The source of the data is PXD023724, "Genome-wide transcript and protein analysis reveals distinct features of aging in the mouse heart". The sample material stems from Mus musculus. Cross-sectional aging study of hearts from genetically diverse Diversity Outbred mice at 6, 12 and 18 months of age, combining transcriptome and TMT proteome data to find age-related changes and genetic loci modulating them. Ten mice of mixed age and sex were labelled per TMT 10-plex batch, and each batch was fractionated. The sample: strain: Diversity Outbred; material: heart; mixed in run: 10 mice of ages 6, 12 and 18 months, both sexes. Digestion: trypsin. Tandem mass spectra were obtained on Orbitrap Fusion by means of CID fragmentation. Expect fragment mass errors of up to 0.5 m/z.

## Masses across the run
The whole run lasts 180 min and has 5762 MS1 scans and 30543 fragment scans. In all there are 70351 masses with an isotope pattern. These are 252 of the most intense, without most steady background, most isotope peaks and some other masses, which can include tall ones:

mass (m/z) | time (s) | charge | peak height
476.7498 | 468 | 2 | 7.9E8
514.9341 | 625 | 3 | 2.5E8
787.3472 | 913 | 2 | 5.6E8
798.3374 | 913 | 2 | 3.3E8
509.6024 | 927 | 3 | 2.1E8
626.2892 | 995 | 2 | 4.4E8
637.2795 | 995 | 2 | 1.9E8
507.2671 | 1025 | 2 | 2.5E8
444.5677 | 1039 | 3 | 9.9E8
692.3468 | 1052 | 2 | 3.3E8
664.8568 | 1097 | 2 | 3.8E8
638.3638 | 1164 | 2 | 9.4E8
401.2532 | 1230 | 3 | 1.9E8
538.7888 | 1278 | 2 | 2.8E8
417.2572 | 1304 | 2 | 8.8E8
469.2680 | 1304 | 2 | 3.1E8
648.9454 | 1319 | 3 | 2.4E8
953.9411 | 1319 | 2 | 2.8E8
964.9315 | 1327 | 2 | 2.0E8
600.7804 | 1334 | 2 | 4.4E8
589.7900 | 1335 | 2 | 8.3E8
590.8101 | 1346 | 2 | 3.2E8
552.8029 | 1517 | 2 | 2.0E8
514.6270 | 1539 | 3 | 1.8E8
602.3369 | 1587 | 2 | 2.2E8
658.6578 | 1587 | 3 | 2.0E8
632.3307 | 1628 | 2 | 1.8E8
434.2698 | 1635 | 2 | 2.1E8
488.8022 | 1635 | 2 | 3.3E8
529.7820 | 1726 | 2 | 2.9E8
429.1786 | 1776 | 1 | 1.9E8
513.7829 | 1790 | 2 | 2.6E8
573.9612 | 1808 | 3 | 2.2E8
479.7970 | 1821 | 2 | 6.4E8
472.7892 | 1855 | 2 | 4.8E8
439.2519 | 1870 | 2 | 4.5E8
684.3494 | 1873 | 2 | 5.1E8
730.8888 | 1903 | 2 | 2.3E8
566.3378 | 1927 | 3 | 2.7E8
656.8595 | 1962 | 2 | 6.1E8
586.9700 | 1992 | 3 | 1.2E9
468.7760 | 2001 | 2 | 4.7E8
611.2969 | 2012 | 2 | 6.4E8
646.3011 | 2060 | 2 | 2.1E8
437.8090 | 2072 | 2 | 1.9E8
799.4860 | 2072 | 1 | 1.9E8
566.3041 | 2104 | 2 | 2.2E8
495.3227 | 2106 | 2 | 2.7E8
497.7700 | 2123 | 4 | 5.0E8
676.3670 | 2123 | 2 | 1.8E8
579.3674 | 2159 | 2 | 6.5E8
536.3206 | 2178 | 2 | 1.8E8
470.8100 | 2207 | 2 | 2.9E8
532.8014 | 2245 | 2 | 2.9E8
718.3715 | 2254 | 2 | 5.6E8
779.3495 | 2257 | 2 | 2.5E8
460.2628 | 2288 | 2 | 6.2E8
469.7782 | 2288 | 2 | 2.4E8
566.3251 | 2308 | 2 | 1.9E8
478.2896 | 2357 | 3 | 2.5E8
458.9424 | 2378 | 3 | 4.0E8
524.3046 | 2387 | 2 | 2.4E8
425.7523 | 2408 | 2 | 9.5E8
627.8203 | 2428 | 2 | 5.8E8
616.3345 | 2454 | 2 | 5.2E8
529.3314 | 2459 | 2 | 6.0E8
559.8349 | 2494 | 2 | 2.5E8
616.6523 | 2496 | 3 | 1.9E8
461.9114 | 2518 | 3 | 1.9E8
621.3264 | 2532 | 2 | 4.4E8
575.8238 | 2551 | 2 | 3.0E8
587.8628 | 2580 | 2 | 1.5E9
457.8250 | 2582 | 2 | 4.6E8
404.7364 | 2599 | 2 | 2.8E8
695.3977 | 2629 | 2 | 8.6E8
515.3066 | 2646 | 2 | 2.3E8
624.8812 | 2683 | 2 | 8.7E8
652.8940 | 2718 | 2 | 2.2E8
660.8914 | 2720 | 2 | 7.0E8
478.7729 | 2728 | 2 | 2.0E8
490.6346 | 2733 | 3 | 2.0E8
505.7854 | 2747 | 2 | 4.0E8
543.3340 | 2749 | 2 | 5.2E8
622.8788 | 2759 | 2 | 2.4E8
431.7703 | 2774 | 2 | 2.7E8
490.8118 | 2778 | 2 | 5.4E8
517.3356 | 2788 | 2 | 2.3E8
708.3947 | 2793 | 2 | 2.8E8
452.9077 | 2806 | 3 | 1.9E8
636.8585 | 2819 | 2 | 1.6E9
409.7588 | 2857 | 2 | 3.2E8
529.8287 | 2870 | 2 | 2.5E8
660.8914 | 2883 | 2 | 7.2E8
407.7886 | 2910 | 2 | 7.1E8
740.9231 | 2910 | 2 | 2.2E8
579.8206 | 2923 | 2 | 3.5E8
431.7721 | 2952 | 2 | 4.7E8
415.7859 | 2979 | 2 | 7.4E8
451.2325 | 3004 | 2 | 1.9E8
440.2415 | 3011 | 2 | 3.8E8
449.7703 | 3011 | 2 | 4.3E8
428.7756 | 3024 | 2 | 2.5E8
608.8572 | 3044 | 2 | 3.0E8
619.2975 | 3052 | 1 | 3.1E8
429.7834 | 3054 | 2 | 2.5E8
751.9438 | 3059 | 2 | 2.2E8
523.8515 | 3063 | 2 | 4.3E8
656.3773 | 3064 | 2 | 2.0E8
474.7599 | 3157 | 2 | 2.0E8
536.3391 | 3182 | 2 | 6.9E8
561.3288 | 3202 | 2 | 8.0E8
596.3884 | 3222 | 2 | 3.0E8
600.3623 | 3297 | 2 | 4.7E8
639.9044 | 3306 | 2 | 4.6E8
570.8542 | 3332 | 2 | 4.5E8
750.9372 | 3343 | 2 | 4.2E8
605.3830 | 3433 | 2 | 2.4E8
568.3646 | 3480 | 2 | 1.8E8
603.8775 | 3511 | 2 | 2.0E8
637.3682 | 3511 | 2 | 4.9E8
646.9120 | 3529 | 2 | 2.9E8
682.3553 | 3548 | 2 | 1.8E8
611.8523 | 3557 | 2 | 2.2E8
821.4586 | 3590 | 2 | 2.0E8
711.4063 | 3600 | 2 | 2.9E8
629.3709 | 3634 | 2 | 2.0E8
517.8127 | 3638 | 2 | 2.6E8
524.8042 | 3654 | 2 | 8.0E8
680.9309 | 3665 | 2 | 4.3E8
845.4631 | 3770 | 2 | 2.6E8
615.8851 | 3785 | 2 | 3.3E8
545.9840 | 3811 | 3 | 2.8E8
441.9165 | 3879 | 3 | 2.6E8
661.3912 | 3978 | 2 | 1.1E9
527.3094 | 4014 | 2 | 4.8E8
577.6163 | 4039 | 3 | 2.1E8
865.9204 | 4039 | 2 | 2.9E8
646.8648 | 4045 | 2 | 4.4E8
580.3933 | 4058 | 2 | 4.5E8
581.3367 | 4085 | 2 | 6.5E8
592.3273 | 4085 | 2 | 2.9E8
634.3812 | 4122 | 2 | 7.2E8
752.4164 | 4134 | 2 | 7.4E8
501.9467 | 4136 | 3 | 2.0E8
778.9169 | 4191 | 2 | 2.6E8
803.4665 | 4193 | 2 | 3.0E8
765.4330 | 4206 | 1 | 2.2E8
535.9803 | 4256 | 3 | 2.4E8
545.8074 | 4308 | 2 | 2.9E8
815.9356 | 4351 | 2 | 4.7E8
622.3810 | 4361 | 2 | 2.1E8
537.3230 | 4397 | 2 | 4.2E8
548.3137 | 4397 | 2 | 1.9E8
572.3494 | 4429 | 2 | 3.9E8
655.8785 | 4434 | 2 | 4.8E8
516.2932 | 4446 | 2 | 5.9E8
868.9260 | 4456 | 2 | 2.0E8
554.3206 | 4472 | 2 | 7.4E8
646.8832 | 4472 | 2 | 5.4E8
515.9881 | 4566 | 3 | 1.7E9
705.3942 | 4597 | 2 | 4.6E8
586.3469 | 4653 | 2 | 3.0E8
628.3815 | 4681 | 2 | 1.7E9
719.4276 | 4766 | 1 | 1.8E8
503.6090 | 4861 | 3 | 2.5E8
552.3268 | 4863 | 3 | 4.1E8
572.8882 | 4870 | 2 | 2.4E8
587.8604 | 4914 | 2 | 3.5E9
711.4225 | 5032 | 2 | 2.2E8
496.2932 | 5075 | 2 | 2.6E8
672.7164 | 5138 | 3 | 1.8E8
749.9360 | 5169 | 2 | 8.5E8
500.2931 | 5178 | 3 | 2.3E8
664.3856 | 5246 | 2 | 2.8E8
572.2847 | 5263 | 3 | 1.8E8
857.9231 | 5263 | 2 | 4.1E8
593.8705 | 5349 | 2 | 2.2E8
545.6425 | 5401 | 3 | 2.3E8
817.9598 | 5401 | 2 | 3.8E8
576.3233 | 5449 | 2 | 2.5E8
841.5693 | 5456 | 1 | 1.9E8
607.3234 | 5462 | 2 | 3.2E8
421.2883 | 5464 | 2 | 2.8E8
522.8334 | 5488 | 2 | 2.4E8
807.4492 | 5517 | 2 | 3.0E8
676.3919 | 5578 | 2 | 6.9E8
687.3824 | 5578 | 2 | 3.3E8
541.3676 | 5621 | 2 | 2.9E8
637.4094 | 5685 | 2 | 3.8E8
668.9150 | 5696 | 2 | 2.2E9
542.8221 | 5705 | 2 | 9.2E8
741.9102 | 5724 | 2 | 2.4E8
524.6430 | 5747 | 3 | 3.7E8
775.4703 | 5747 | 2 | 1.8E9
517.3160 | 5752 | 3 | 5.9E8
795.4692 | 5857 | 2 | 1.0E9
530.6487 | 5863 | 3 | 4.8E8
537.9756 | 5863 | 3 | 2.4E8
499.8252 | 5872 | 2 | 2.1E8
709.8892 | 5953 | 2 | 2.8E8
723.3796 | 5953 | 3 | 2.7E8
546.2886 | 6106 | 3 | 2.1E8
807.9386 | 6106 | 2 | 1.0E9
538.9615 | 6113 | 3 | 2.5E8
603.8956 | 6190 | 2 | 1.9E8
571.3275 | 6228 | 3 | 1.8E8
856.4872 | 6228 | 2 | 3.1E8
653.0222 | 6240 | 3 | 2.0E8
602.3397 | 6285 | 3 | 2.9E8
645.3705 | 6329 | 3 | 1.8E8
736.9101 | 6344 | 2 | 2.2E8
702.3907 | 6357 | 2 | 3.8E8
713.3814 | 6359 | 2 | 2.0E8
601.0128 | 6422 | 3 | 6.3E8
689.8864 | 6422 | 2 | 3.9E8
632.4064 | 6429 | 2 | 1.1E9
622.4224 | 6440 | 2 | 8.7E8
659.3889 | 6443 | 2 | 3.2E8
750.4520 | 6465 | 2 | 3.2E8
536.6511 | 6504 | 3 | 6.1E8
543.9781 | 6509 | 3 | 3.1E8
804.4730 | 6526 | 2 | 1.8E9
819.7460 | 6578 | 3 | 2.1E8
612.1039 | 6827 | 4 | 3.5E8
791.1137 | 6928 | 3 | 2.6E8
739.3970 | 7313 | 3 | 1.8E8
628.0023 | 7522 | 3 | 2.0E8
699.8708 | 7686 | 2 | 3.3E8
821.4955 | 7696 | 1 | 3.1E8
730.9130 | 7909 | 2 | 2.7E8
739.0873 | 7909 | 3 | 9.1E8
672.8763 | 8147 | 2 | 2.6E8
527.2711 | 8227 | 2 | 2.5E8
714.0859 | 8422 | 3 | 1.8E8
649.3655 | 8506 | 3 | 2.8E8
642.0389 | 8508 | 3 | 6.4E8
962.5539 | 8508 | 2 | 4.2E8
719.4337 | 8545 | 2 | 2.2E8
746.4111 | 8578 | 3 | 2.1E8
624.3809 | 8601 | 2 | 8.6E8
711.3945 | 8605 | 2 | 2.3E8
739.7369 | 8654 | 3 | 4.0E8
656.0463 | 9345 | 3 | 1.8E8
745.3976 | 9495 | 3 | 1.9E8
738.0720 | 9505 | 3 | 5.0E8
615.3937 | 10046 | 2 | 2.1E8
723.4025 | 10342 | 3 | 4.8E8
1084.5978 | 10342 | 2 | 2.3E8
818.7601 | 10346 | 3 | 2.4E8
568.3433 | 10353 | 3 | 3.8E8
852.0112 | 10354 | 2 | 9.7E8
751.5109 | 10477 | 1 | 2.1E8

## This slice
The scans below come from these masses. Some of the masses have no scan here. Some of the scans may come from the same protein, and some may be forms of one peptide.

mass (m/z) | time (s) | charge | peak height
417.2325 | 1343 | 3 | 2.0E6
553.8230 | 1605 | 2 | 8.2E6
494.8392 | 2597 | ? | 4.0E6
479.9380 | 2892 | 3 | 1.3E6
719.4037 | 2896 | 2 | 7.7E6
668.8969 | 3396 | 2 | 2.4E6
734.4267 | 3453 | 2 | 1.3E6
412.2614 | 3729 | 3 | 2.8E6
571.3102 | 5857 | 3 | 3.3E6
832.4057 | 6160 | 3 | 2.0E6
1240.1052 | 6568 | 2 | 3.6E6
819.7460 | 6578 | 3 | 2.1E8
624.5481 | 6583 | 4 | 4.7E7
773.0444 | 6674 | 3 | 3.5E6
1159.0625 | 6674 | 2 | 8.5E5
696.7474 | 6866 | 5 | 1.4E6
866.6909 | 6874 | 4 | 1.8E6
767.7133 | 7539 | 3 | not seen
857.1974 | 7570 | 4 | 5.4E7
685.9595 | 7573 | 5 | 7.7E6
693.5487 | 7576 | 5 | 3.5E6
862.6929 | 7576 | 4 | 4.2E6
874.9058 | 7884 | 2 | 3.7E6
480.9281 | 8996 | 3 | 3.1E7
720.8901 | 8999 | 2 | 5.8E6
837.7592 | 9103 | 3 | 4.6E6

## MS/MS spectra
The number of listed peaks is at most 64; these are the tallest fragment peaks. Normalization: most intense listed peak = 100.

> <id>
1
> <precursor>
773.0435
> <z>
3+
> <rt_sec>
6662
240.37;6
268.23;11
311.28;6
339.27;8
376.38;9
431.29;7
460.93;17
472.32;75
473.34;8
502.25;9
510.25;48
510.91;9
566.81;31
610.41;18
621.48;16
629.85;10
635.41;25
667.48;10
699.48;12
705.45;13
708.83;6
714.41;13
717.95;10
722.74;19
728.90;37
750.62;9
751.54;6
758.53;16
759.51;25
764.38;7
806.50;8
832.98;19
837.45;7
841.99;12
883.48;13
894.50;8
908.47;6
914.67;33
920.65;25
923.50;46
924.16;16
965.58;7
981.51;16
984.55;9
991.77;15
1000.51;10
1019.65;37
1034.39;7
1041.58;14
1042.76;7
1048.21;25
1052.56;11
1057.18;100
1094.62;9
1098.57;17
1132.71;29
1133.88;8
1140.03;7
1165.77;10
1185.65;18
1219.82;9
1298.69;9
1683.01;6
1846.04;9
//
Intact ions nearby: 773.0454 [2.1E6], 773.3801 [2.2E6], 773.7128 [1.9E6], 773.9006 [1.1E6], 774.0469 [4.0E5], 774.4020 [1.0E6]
Assignment: [TMT6plex]-DLYANNVLSGGTTM[Oxidation]YPGIAD
Confidence: near certain
Could also be: nothing close
Peak labels:
b3^2+ 311.28
b6^2+ 460.93
y5 472.32
y5 iso1 473.34
b9^2+ 610.41
b3 621.48
b10-H2O^2+ 629.85
y6 635.41
b11^2+ 667.48
b12-H2O^2+ 708.83
b12^2+ 717.95
b13-H2O^2+ 759.51
y7-H2O 764.38
b5 806.50
b14-H2O^2+ 832.98
b14^2+ 841.99
y8 883.48
b15-H2O^2+ 914.67
b6 920.65
b15^2+ 923.50
y9 984.55
b17-H2O^2+ 991.77
b17^2+ 1000.51
b7 1019.65
y10 1041.58
y10 iso1 1042.76
b18-H2O^2+ 1048.21
b18^2+ 1057.18
y11 1098.57
b8 1132.71
b8 iso1 1133.88
y12 1185.65
b9 1219.82
y13 1298.69
b14 1683.01
b15 1846.04

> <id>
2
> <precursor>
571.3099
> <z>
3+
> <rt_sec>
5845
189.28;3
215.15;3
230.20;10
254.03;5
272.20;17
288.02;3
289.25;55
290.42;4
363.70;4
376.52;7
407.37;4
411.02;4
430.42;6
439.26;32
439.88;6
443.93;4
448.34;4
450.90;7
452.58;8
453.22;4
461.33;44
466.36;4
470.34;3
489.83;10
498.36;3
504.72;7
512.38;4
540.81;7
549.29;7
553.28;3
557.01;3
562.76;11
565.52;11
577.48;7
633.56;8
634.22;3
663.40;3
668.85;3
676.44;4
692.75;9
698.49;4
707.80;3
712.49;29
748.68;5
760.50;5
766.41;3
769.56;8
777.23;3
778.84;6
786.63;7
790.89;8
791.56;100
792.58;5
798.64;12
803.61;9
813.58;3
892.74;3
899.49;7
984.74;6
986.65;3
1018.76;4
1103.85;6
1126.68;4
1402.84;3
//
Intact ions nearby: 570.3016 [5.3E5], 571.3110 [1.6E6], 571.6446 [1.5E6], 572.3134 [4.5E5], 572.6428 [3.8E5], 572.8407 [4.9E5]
Assignment: [TMT6plex]-VTFVDTPGIIENR with a sodium ion in place of a proton (+21.982 Da) (unlocalised)
Confidence: very likely
Could also be: nothing close
Peak labels:
y2-NH3 272.20
y2 289.25
y7^2+ 411.02
b2 430.42
y8^2+ 461.33
y4 553.28
precursor-H2O^3+ 565.52
b3 577.48
b4 676.44
y12^2+ 692.75
b11^2+ 712.49
b12^2+ 769.56
b5 791.56
b5 iso1 792.58
y7-NH3 803.61
b6 892.74

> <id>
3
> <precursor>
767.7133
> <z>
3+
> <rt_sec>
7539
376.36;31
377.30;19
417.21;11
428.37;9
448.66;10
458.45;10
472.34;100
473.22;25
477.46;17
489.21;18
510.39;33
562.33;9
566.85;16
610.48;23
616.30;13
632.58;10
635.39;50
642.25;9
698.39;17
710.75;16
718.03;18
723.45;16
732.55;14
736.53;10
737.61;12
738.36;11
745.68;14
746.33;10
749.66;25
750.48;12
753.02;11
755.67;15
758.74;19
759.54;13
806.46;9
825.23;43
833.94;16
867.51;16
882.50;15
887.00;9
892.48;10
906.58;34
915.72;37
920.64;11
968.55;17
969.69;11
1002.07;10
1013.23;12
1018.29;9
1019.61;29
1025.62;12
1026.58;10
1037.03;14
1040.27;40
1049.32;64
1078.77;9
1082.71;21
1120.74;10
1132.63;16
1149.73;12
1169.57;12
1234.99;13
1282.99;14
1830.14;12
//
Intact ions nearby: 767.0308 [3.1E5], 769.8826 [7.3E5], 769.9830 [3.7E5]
Against scan 1, this peptide measures about 15.99 Da lighter. Recurring here: scan 1's b5, b6, b7, b8, b12^2+, y5 and y6. Moved by the same mass, divided by the ion's charge: that scan's b14^2+ to 833.94, b15^2+ to 915.72, b18^2+ to 1049.32, y8 to 867.51, y9 to 968.55.
Assignment: [TMT6plex]-DLYANNVLSGGTTMYPGIAD
Confidence: near certain
Could also be: nothing close
Peak labels:
b2 458.45
y5 472.34
y5 iso1 473.22
b7^2+ 510.39
y6 635.39
b12^2+ 718.03
b5 806.46
b14-H2O^2+ 825.23
b14^2+ 833.94
y8 867.51
b15-H2O^2+ 906.58
b15^2+ 915.72
b6 920.64
y9 968.55
y9 iso1 969.69
b7 1019.61
y10 1025.62
y10 iso1 1026.58
b18-H2O^2+ 1040.27
b18^2+ 1049.32
y11 1082.71
b8 1132.63
y12 1169.57

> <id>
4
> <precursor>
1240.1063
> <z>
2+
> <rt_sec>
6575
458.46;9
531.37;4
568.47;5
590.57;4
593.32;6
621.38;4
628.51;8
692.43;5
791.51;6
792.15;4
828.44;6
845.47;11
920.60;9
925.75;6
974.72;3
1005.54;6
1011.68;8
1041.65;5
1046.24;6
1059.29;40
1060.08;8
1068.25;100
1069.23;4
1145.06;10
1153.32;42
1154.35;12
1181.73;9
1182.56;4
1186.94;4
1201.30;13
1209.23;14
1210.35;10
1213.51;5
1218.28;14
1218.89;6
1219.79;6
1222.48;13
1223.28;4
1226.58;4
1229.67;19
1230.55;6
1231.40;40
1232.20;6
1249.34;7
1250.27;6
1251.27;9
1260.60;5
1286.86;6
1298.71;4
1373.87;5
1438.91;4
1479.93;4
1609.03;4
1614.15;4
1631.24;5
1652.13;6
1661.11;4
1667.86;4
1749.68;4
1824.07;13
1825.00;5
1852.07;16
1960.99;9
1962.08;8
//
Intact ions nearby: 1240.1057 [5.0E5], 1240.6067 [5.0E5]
Assignment: unknown

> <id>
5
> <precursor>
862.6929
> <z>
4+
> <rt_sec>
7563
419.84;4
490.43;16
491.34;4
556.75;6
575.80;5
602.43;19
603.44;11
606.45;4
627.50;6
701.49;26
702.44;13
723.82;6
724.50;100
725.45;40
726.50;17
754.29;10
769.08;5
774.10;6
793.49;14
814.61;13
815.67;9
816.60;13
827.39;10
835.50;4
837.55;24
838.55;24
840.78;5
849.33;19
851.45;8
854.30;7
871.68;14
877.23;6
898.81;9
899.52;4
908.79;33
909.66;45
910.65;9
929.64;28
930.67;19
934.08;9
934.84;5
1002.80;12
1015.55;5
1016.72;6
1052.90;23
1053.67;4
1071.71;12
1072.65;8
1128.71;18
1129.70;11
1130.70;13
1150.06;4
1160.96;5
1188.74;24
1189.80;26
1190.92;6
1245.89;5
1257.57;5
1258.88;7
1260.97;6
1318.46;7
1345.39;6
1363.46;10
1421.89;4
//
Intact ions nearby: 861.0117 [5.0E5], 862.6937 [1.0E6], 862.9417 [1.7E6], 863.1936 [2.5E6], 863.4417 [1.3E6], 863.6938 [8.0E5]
Assignment: no confident match

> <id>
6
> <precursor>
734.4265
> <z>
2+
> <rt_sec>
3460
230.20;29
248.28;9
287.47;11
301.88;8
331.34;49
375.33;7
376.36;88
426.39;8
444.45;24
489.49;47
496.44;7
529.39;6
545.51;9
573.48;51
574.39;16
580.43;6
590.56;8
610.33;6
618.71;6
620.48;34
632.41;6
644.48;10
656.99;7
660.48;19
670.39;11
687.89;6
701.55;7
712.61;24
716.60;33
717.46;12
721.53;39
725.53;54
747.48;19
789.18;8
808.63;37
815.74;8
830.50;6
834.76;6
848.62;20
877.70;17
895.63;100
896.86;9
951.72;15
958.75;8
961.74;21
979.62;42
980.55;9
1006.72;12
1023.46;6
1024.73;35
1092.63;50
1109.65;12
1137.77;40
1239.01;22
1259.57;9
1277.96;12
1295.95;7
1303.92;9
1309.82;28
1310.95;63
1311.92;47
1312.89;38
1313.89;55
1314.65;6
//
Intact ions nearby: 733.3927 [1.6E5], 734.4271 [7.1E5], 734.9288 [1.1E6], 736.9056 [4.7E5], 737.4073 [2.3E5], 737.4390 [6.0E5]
Assignment: [TMT6plex]-TIESSTMLK[TMT6plex]
Confidence: near certain
Could also be: nothing close
Peak labels:
b1 331.34
y1 376.36
b2-H2O 426.39
b2 444.45
y2 489.49
a3 545.51
b3 573.48
b3 iso1 574.39
y3 620.48
a4 632.41
b4 660.48
y4 721.53
precursor-H2O^2+ 725.53
b5 747.48
y5 808.63
b6-H2O 830.50
b6 848.62
y6-H2O 877.70
y6 895.63
b7 979.62
b7 iso1 980.55
y7-H2O 1006.72
y7 1024.73
b8 1092.63
y8 1137.77

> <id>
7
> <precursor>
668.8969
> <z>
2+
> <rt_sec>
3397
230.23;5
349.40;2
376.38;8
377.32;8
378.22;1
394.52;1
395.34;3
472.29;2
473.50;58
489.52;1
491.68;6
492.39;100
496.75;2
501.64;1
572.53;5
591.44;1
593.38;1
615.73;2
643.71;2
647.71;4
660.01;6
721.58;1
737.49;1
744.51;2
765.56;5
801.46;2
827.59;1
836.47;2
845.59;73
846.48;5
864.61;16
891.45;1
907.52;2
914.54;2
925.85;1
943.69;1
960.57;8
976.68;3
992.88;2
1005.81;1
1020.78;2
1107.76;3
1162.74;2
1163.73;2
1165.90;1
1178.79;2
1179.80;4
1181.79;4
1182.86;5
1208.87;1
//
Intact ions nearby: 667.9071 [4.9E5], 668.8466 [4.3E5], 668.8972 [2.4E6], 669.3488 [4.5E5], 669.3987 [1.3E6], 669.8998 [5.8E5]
Assignment: [TMT6plex]-FN[Deamidated]TTAVPK[TMT6plex]
Confidence: near certain
Could also be: nothing close
Peak labels:
y1 376.38
b1 377.32
b1 iso1 378.22
y2 473.50
b2 492.39
y3 572.53
precursor-H2O^2+ 660.01
b5 765.56
y6 845.59
b6 864.61
y7 960.57

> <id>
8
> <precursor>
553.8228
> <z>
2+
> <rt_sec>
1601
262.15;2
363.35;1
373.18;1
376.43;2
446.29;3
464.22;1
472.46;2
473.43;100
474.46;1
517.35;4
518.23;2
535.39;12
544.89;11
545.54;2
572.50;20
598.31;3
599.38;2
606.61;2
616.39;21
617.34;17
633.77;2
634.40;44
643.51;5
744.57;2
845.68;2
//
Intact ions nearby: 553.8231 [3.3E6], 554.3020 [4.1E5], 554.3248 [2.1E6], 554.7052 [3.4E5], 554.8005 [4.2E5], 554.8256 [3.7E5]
Against scan 7, this peptide measures about 230.15 Da lighter. The peaks in common include that scan's y2, y3 and y6. Moved by the same mass: that scan's b5 to 535.39, b6 to 634.40.
Assignment: FNTTAVPK[TMT6plex]
Confidence: near certain
Could also be: nothing close
Peak labels:
b4-H2O 446.29
y2 473.43
y2 iso1 474.46
b5-H2O 517.35
b5 535.39
precursor-H2O^2+ 544.89
y3 572.50
b6-H2O 616.39
b6 634.40
y4 643.51
y5 744.57
y6 845.68

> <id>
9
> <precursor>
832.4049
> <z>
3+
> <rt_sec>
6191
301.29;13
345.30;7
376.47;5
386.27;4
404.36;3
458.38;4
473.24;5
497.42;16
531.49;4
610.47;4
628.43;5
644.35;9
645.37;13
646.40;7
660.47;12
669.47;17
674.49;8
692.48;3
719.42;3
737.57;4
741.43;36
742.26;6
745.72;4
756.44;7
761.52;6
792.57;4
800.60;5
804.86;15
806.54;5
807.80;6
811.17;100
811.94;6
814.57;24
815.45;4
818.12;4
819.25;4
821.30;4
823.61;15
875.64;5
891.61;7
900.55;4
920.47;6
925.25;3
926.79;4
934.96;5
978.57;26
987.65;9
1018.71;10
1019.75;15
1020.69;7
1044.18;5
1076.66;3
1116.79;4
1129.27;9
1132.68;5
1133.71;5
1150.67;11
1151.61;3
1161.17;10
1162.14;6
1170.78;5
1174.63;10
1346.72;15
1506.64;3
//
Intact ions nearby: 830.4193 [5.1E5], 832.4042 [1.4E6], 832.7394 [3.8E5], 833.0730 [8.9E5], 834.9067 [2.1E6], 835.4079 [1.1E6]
Assignment: [TMT6plex]-DLYANNVLSGGTTM[Oxidation]YPGIADR + a sodium ion in place of a proton (+21.982 Da) (site open)
Confidence: long shot
Could also be: [TMT6plex]-DLYANNVLSGGTTMYP[Oxidation]GIADR and a sodium ion in place of a proton (+21.982 Da), position not fixed by the fragments (long shot)
Peak labels, assuming the first:
b1 345.30
b2 458.38
y9^2+ 531.49
b4 692.48
b5 806.54
b6 920.47
y19^2+ 1019.75
b8 1132.68
b8 iso1 1133.71
b20^2+ 1161.17

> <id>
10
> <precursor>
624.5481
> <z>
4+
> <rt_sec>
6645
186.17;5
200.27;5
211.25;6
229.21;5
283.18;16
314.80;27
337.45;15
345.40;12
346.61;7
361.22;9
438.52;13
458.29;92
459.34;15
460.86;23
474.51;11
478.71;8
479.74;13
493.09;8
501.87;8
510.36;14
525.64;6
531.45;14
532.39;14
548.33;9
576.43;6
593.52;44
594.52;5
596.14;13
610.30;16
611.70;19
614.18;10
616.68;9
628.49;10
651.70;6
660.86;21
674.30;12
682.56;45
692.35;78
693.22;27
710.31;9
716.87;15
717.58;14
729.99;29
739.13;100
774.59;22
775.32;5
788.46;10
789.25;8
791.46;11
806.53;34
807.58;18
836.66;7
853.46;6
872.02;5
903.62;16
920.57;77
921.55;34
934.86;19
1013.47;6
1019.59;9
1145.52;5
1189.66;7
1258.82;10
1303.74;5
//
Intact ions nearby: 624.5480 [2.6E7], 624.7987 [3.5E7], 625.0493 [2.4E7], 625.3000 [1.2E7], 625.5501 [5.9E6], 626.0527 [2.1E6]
Assignment: none found

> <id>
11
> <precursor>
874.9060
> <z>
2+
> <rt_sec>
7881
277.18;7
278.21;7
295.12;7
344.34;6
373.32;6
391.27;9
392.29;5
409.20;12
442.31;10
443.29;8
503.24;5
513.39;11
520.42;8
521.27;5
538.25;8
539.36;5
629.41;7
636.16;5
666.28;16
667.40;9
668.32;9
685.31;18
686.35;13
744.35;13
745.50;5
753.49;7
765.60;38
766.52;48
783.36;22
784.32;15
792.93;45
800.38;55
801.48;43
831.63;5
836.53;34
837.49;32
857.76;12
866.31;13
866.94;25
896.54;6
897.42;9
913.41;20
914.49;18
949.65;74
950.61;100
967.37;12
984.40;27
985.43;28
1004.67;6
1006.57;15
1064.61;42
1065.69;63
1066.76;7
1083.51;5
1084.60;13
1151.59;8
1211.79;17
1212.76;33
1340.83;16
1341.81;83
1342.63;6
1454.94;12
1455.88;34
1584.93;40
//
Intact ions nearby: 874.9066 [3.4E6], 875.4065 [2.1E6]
Assignment: [TMT6plex]-LC[Carbamidomethyl]YVALDFENEM[Oxidation]
Confidence: near certain
Could also be: nothing close
Peak labels:
y2-H2O 277.18
y2-NH3 278.21
y2 295.12
y3-H2O 391.27
y3 409.20
b2 503.24
y4 538.25
b3 666.28
b3 iso1 667.40
y5 685.31
b4 765.60
y6-NH3 783.36
y6 800.38
b5 836.53
precursor-H2O^2+ 866.31
y7-NH3 896.54
y7 913.41
b6 949.65
y8-NH3 967.37
y8 984.40
b7 1064.61
y9 1083.51
b8 1211.79
b9 1340.83

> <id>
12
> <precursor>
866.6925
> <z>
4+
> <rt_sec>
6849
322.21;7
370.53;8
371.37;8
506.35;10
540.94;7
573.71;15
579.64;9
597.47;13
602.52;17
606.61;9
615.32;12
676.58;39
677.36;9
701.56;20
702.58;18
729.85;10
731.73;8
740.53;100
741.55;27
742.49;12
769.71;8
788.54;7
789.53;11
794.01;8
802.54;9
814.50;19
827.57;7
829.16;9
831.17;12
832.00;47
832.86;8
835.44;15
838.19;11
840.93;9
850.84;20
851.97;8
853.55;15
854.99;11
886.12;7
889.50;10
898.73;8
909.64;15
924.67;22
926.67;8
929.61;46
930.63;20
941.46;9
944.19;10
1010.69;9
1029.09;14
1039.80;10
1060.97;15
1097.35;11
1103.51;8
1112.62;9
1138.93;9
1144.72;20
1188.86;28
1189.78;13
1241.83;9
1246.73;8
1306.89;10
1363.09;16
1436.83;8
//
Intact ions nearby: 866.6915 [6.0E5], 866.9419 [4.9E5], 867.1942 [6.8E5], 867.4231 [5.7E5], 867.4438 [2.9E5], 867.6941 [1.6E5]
Assignment: [TMT6plex]-TTGIVLDSGDGVTHNVPIYEGYALPHAIM[Oxidation]R and a sodium ion in place of a proton (+21.982 Da), position not fixed by the fragments
Confidence: very likely
Could also be: nothing close
Peak labels:
y4 506.35
b4 602.52
b5 701.56
y6 740.53
y6 iso1 741.55
b6 814.50
y7 853.55
b16^2+ 898.73
y8 924.67
b7 929.61
b7 iso1 930.63
y16^2+ 941.46
y18^2+ 1060.97
y20^2+ 1138.93
y10 1144.72
b24^2+ 1363.09

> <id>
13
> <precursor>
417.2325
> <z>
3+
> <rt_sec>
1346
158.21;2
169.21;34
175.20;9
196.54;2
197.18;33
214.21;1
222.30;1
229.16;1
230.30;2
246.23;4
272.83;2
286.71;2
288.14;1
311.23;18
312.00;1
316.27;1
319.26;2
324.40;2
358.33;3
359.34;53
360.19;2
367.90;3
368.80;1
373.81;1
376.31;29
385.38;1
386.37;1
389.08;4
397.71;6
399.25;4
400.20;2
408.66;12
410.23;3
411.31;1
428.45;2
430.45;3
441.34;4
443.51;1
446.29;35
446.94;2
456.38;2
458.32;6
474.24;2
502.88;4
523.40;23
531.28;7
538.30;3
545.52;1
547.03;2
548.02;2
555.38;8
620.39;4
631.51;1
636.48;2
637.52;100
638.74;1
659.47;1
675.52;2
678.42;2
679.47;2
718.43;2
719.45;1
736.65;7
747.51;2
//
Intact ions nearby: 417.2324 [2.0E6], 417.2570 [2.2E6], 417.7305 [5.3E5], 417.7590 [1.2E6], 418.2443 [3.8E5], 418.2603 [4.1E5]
Assignment: [TMT6plex]-GREFGN[Deamidated]LAR
Confidence: near certain
Could also be: nothing close
Peak labels:
y1 175.20
y2 246.23
y3 359.34
b6^2+ 446.29
y4 474.24
b7^2+ 502.88
y5 531.28
b3-NH3 555.38

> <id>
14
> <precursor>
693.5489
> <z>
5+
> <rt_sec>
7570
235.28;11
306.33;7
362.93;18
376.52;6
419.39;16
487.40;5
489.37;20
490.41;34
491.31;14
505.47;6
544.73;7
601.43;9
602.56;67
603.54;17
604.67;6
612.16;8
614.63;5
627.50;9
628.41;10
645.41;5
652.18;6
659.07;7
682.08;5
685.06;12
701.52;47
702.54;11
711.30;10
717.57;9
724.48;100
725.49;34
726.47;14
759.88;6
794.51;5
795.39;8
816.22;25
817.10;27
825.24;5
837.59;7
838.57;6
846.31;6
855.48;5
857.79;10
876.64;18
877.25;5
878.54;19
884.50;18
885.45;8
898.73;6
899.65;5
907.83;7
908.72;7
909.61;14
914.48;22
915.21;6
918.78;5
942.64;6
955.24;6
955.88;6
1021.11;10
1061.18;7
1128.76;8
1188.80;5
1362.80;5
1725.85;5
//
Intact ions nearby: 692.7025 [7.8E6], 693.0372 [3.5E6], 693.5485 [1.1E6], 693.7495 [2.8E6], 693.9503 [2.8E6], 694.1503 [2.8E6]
Assignment: unidentified

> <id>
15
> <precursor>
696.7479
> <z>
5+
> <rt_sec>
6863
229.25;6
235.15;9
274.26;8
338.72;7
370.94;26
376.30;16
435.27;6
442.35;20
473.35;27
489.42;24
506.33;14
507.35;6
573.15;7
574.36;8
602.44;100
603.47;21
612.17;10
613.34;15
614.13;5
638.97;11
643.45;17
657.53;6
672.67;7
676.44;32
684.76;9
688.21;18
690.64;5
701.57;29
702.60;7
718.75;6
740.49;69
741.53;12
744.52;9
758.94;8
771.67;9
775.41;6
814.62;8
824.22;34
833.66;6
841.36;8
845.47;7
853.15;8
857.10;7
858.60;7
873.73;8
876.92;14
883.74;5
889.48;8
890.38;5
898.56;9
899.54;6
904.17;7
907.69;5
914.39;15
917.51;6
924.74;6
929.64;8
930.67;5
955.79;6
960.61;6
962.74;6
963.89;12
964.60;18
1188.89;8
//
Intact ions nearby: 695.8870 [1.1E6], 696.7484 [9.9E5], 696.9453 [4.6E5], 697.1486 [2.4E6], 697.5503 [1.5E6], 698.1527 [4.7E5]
Relative to scan 12, this peptide measures about 15.96 Da heavier. The peaks in common include that scan's b4, b5, b6, b7, y4, y6 and y8.
Assignment: [TMT6plex]-TTGIVLDSGDGVTHNVPIYEGYALPHAIM[Oxidation]R + a calcium ion in place of two protons (+37.947 Da) (site open)
Confidence: very likely
Could also be: nothing close
Peak labels:
y6^2+ 370.94
y3 435.27
b3 489.42
y4 506.33
y4 iso1 507.35
b4 602.44
b4 iso1 603.47
y5 643.45
b5 701.57
b5 iso1 702.60
y6 740.49
y6 iso1 741.53
b6 814.62
y14^2+ 824.22
y15^2+ 873.73
b16^2+ 917.51
y8 924.74
b7 929.64

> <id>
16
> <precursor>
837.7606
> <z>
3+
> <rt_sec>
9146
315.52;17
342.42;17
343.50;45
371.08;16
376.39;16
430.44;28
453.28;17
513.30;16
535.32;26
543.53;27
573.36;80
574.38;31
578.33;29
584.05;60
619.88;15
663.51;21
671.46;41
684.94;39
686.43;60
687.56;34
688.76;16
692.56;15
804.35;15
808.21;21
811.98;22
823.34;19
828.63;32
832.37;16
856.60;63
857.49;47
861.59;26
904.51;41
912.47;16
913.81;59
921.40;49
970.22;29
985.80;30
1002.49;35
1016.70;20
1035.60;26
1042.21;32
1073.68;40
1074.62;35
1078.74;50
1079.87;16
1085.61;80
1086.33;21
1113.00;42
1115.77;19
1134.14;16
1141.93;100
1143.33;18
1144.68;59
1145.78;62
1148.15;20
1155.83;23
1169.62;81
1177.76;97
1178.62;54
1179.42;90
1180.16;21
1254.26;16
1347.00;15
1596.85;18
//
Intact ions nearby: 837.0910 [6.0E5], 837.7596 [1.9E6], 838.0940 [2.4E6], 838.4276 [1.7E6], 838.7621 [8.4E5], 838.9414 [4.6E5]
Assignment: [TMT6plex]-LSLQNC[Carbamidomethyl]GLTEAGC[Carbamidomethyl]GILPGMLR, carrying a sodium ion in place of a proton (+21.982 Da) at an undetermined site
Confidence: very likely
Could also be: nothing close
Peak labels:
b2 430.44
b3 543.53
y5 573.36
y5 iso1 574.38
b4 671.46
y6 686.43
y6 iso1 687.56
b13^2+ 828.63
y8 856.60
b15-H2O^2+ 904.51
b15^2+ 913.81
y17^2+ 921.40
b16^2+ 970.22
b7 1002.49
y9 1016.70
y10 1073.68
b19^2+ 1113.00
b8 1115.77
y11 1144.68

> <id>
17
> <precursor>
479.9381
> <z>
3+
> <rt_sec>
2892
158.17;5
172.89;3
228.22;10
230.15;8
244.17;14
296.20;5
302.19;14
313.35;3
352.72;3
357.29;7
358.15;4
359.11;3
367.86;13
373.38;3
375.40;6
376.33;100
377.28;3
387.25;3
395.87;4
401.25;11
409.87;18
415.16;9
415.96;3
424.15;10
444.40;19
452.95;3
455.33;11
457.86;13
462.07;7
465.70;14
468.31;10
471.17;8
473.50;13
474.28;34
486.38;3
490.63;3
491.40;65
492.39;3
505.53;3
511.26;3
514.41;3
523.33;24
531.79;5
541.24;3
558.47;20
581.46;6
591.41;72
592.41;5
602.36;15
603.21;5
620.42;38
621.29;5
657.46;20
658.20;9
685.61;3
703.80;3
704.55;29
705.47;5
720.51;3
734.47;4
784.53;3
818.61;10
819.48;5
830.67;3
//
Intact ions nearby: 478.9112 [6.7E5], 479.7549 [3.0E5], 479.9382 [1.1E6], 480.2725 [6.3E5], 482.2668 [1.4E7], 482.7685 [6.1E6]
Assignment: [TMT6plex]-TLM[Oxidation]LNEDK[TMT6plex]
Confidence: near certain
Could also be: nothing close
Peak labels:
y4^2+ 367.86
y1 376.33
y1 iso1 377.28
b5^2+ 409.87
y5^2+ 424.15
b2 444.40
y2 491.40
y2 iso1 492.39
b3 591.41
b3 iso1 592.41
y3-H2O 602.36
y3-H2O iso1 603.21
y3 620.42
y3 iso1 621.29
b4 704.55
b4 iso1 705.47
y4 734.47
b5 818.61
b5 iso1 819.48

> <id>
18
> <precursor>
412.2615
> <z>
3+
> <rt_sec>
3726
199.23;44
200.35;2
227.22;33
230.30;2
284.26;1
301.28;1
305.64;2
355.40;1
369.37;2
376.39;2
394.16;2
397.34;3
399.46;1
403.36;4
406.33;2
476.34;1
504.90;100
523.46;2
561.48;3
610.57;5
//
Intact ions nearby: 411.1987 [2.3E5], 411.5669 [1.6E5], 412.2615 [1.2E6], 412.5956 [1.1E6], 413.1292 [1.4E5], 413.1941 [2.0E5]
Assignment: LIGIEVPHK[TMT6plex]
Confidence: near certain
Could also be: nothing close
Peak labels:
a2 or b4^2+ 199.23
b2 227.22
b3 284.26
b4 397.34
precursor-H2O^3+ 406.33
y7^2+ 504.90
y8^2+ 561.48
y3 610.57

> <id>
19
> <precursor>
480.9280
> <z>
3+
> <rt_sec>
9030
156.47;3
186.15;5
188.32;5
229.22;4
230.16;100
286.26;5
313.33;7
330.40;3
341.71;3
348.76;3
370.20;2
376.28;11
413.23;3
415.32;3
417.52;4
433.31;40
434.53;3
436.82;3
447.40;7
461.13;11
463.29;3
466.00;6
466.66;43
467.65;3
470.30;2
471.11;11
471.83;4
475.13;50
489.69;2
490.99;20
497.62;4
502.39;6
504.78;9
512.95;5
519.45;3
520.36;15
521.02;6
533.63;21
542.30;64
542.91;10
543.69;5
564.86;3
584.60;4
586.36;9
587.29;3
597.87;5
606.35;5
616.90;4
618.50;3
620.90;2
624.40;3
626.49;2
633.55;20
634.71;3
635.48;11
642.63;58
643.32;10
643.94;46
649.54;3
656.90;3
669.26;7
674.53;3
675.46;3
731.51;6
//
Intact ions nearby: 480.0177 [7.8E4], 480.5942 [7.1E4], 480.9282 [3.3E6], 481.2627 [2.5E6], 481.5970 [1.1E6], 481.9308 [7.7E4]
Assignment: [TMT6plex]-QVEYGDSGK[TMT6plex]
Confidence: near certain
Could also be: nothing close
Peak labels:
y1 376.28
y2-H2O 415.32
y2 433.31
b6^2+ 461.13
precursor-H2O^3+ 475.13
b7^2+ 504.78
y3 520.36
y8^2+ 542.30
b3 586.36
b3 iso1 587.29
y4 635.48

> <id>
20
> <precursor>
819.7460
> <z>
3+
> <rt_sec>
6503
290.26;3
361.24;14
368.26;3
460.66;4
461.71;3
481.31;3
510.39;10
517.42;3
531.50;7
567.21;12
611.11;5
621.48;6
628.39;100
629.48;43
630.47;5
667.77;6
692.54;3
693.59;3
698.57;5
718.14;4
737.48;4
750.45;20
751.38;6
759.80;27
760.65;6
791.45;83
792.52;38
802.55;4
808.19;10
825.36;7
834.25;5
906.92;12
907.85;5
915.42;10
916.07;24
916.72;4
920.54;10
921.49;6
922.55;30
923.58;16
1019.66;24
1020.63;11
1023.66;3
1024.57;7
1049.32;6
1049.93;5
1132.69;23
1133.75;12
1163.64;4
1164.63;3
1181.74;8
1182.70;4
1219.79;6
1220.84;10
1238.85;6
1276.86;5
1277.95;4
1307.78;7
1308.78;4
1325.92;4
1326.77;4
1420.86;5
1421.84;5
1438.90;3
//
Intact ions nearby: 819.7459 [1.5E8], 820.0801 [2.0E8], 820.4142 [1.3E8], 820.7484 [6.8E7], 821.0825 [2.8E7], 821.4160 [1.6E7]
Compared with scan 3, this peptide measures about 156.10 Da heavier. The peaks in common include that scan's b6, b7, b7^2+, b8, b12^2+ and b15^2+. Shifted by that mass: scan 3's y5 to 628.39 (y6 here), y6 to 791.45 (y7 here), y8 to 1023.66 (y9 here), y10 to 1181.74 (y11 here).
Assignment: [TMT6plex]-DLYANNVLSGGTTMYPGIADR
Confidence: near certain
Could also be: nothing close
Peak labels:
y2 290.26
y3 361.24
b7^2+ 510.39
y5 531.50
b3 621.48
y6 628.39
y6 iso1 629.48
b4 692.54
b12^2+ 718.14
y7 791.45
y7 iso1 792.52
b15-H2O^2+ or b15-NH3^2+ 906.92
b15^2+ 915.42
b6 920.54
b6 iso1 921.49
y8 922.55
y8 iso1 923.58
b7 1019.66
b7 iso1 1020.63
y9 1023.66
b8 1132.69
b8 iso1 1133.75
y11-H2O 1163.64
y11 1181.74
y11 iso1 1182.70
b9 1219.79
b10 1276.86
b10 iso1 1277.95
y14 1438.90

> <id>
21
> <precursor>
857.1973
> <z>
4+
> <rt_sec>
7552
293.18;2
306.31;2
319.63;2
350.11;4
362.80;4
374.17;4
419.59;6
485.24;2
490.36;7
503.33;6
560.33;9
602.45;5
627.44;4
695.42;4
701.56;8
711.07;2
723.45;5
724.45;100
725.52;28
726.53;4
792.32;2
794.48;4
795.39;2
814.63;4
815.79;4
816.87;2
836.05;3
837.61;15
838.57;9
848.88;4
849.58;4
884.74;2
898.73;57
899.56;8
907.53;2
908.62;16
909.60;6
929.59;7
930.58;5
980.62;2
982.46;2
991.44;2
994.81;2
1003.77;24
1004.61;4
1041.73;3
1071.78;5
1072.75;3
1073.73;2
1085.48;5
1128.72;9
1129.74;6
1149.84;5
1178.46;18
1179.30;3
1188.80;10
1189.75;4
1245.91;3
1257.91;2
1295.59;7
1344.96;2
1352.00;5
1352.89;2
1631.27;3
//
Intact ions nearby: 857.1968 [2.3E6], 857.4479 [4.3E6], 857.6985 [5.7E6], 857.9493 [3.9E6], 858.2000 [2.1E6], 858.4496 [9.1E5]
Compared with scan 12, the neutral mass is about 37.98 Da lighter. The peaks in common include scan 12's b4, b5, b6, b7 and b16^2+. Moved by the same mass, divided by the ion's charge: that scan's y18^2+ to 1041.73.
Assignment: [TMT6plex]-TTGIVLDSGDGVTHNVPIYEGYALPHAIMR
Confidence: near certain
Could also be: nothing close
Peak labels:
y2 306.31
y6^2+ 362.80
y4 490.36
b4 602.45
y5 627.44
b5 701.56
y6 724.45
y6 iso1 725.52
b6 814.63
y7 837.61
y7 iso1 838.57
b16^2+ 898.73
y8 908.62
y8 iso1 909.60
b7 929.59
b7 iso1 930.58
b18^2+ 1003.77
y18^2+ 1041.73
y9 1071.78
y9 iso1 1072.75
y10 1128.72
y10 iso1 1129.74
b20^2+ 1149.84
b21^2+ 1178.46
b10 1188.80
b10 iso1 1189.75
b12 1344.96
b24^2+ 1352.00

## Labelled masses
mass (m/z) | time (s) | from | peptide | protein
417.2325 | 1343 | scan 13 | [TMT6plex]-GREFGN[Deamidated]LAR | Uqcrq
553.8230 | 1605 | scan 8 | FNTTAVPK[TMT6plex] | Myoz2
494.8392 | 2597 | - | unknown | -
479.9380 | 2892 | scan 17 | [TMT6plex]-TLM[Oxidation]LNEDK[TMT6plex] | Srl
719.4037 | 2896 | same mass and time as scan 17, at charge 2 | [TMT6plex]-TLM[Oxidation]LNEDK[TMT6plex] | Srl
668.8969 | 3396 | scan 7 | [TMT6plex]-FN[Deamidated]TTAVPK[TMT6plex] | Myoz2
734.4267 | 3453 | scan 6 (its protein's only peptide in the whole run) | [TMT6plex]-TIESSTMLK[TMT6plex] | Pex13 (rests on one peptide)
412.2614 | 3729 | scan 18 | LIGIEVPHK[TMT6plex] | Srl
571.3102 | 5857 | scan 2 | [TMT6plex]-VTFVDTPGIIENR plus a sodium ion in place of a proton (+21.982 Da), site not determined | Srl
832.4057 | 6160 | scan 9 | [TMT6plex]-DLYANNVLSGGTTM[Oxidation]YPGIADR with a sodium ion in place of a proton (+21.982 Da) (unlocalised) (only a guess) | Acta2 (or a close relative), if the peptide is right
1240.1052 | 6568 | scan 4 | unknown | -
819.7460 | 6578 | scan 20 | [TMT6plex]-DLYANNVLSGGTTMYPGIADR | Acta2 (or a close relative)
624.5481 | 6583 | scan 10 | unknown | -
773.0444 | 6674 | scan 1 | [TMT6plex]-DLYANNVLSGGTTM[Oxidation]YPGIAD | Acta2 (or a close relative)
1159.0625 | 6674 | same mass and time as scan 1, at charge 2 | [TMT6plex]-DLYANNVLSGGTTM[Oxidation]YPGIAD | Acta2 (or a close relative)
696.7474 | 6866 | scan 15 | [TMT6plex]-TTGIVLDSGDGVTHNVPIYEGYALPHAIM[Oxidation]R with a calcium ion in place of two protons (+37.947 Da); the site is not settled | Acta2 (or a close relative)
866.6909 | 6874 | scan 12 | [TMT6plex]-TTGIVLDSGDGVTHNVPIYEGYALPHAIM[Oxidation]R with a sodium ion in place of a proton (+21.982 Da) (unlocalised) | Acta2 (or a close relative)
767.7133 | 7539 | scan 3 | [TMT6plex]-DLYANNVLSGGTTMYPGIAD | Acta2 (or a close relative)
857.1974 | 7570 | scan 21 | [TMT6plex]-TTGIVLDSGDGVTHNVPIYEGYALPHAIMR | Acta2 (or a close relative)
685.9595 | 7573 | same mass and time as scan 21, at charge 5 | [TMT6plex]-TTGIVLDSGDGVTHNVPIYEGYALPHAIMR | Acta2 (or a close relative)
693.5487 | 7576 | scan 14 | unknown | -
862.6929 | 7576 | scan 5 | unknown | -
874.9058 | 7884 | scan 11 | [TMT6plex]-LC[Carbamidomethyl]YVALDFENEM[Oxidation] | Acta2 (or a close relative)
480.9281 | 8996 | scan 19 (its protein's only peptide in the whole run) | [TMT6plex]-QVEYGDSGK[TMT6plex] | Clca4b (rests on one peptide)
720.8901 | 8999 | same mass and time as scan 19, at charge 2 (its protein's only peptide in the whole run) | [TMT6plex]-QVEYGDSGK[TMT6plex] | Clca4b (rests on one peptide)
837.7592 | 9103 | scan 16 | [TMT6plex]-LSLQNC[Carbamidomethyl]GLTEAGC[Carbamidomethyl]GILPGMLR with a sodium ion in place of a proton (+21.982 Da); the site is not settled | Rnh1

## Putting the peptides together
- Scans 1, 3, 11, 12, 15, 20 and 21: 4 peptides of Actin, aortic smooth muscle (Acta2, P62737). These scans cover residues 150-179, 218-229 and 294-314 of its 377 residues. Each could also come from a close relative. Scan 9 may belong here too.
- Scans 2, 17 and 18: 3 peptides of Sarcalumenin (Srl, Q7TQ48). These scans cover residues 40-47, 172-180 and 185-197 of its 472 residues.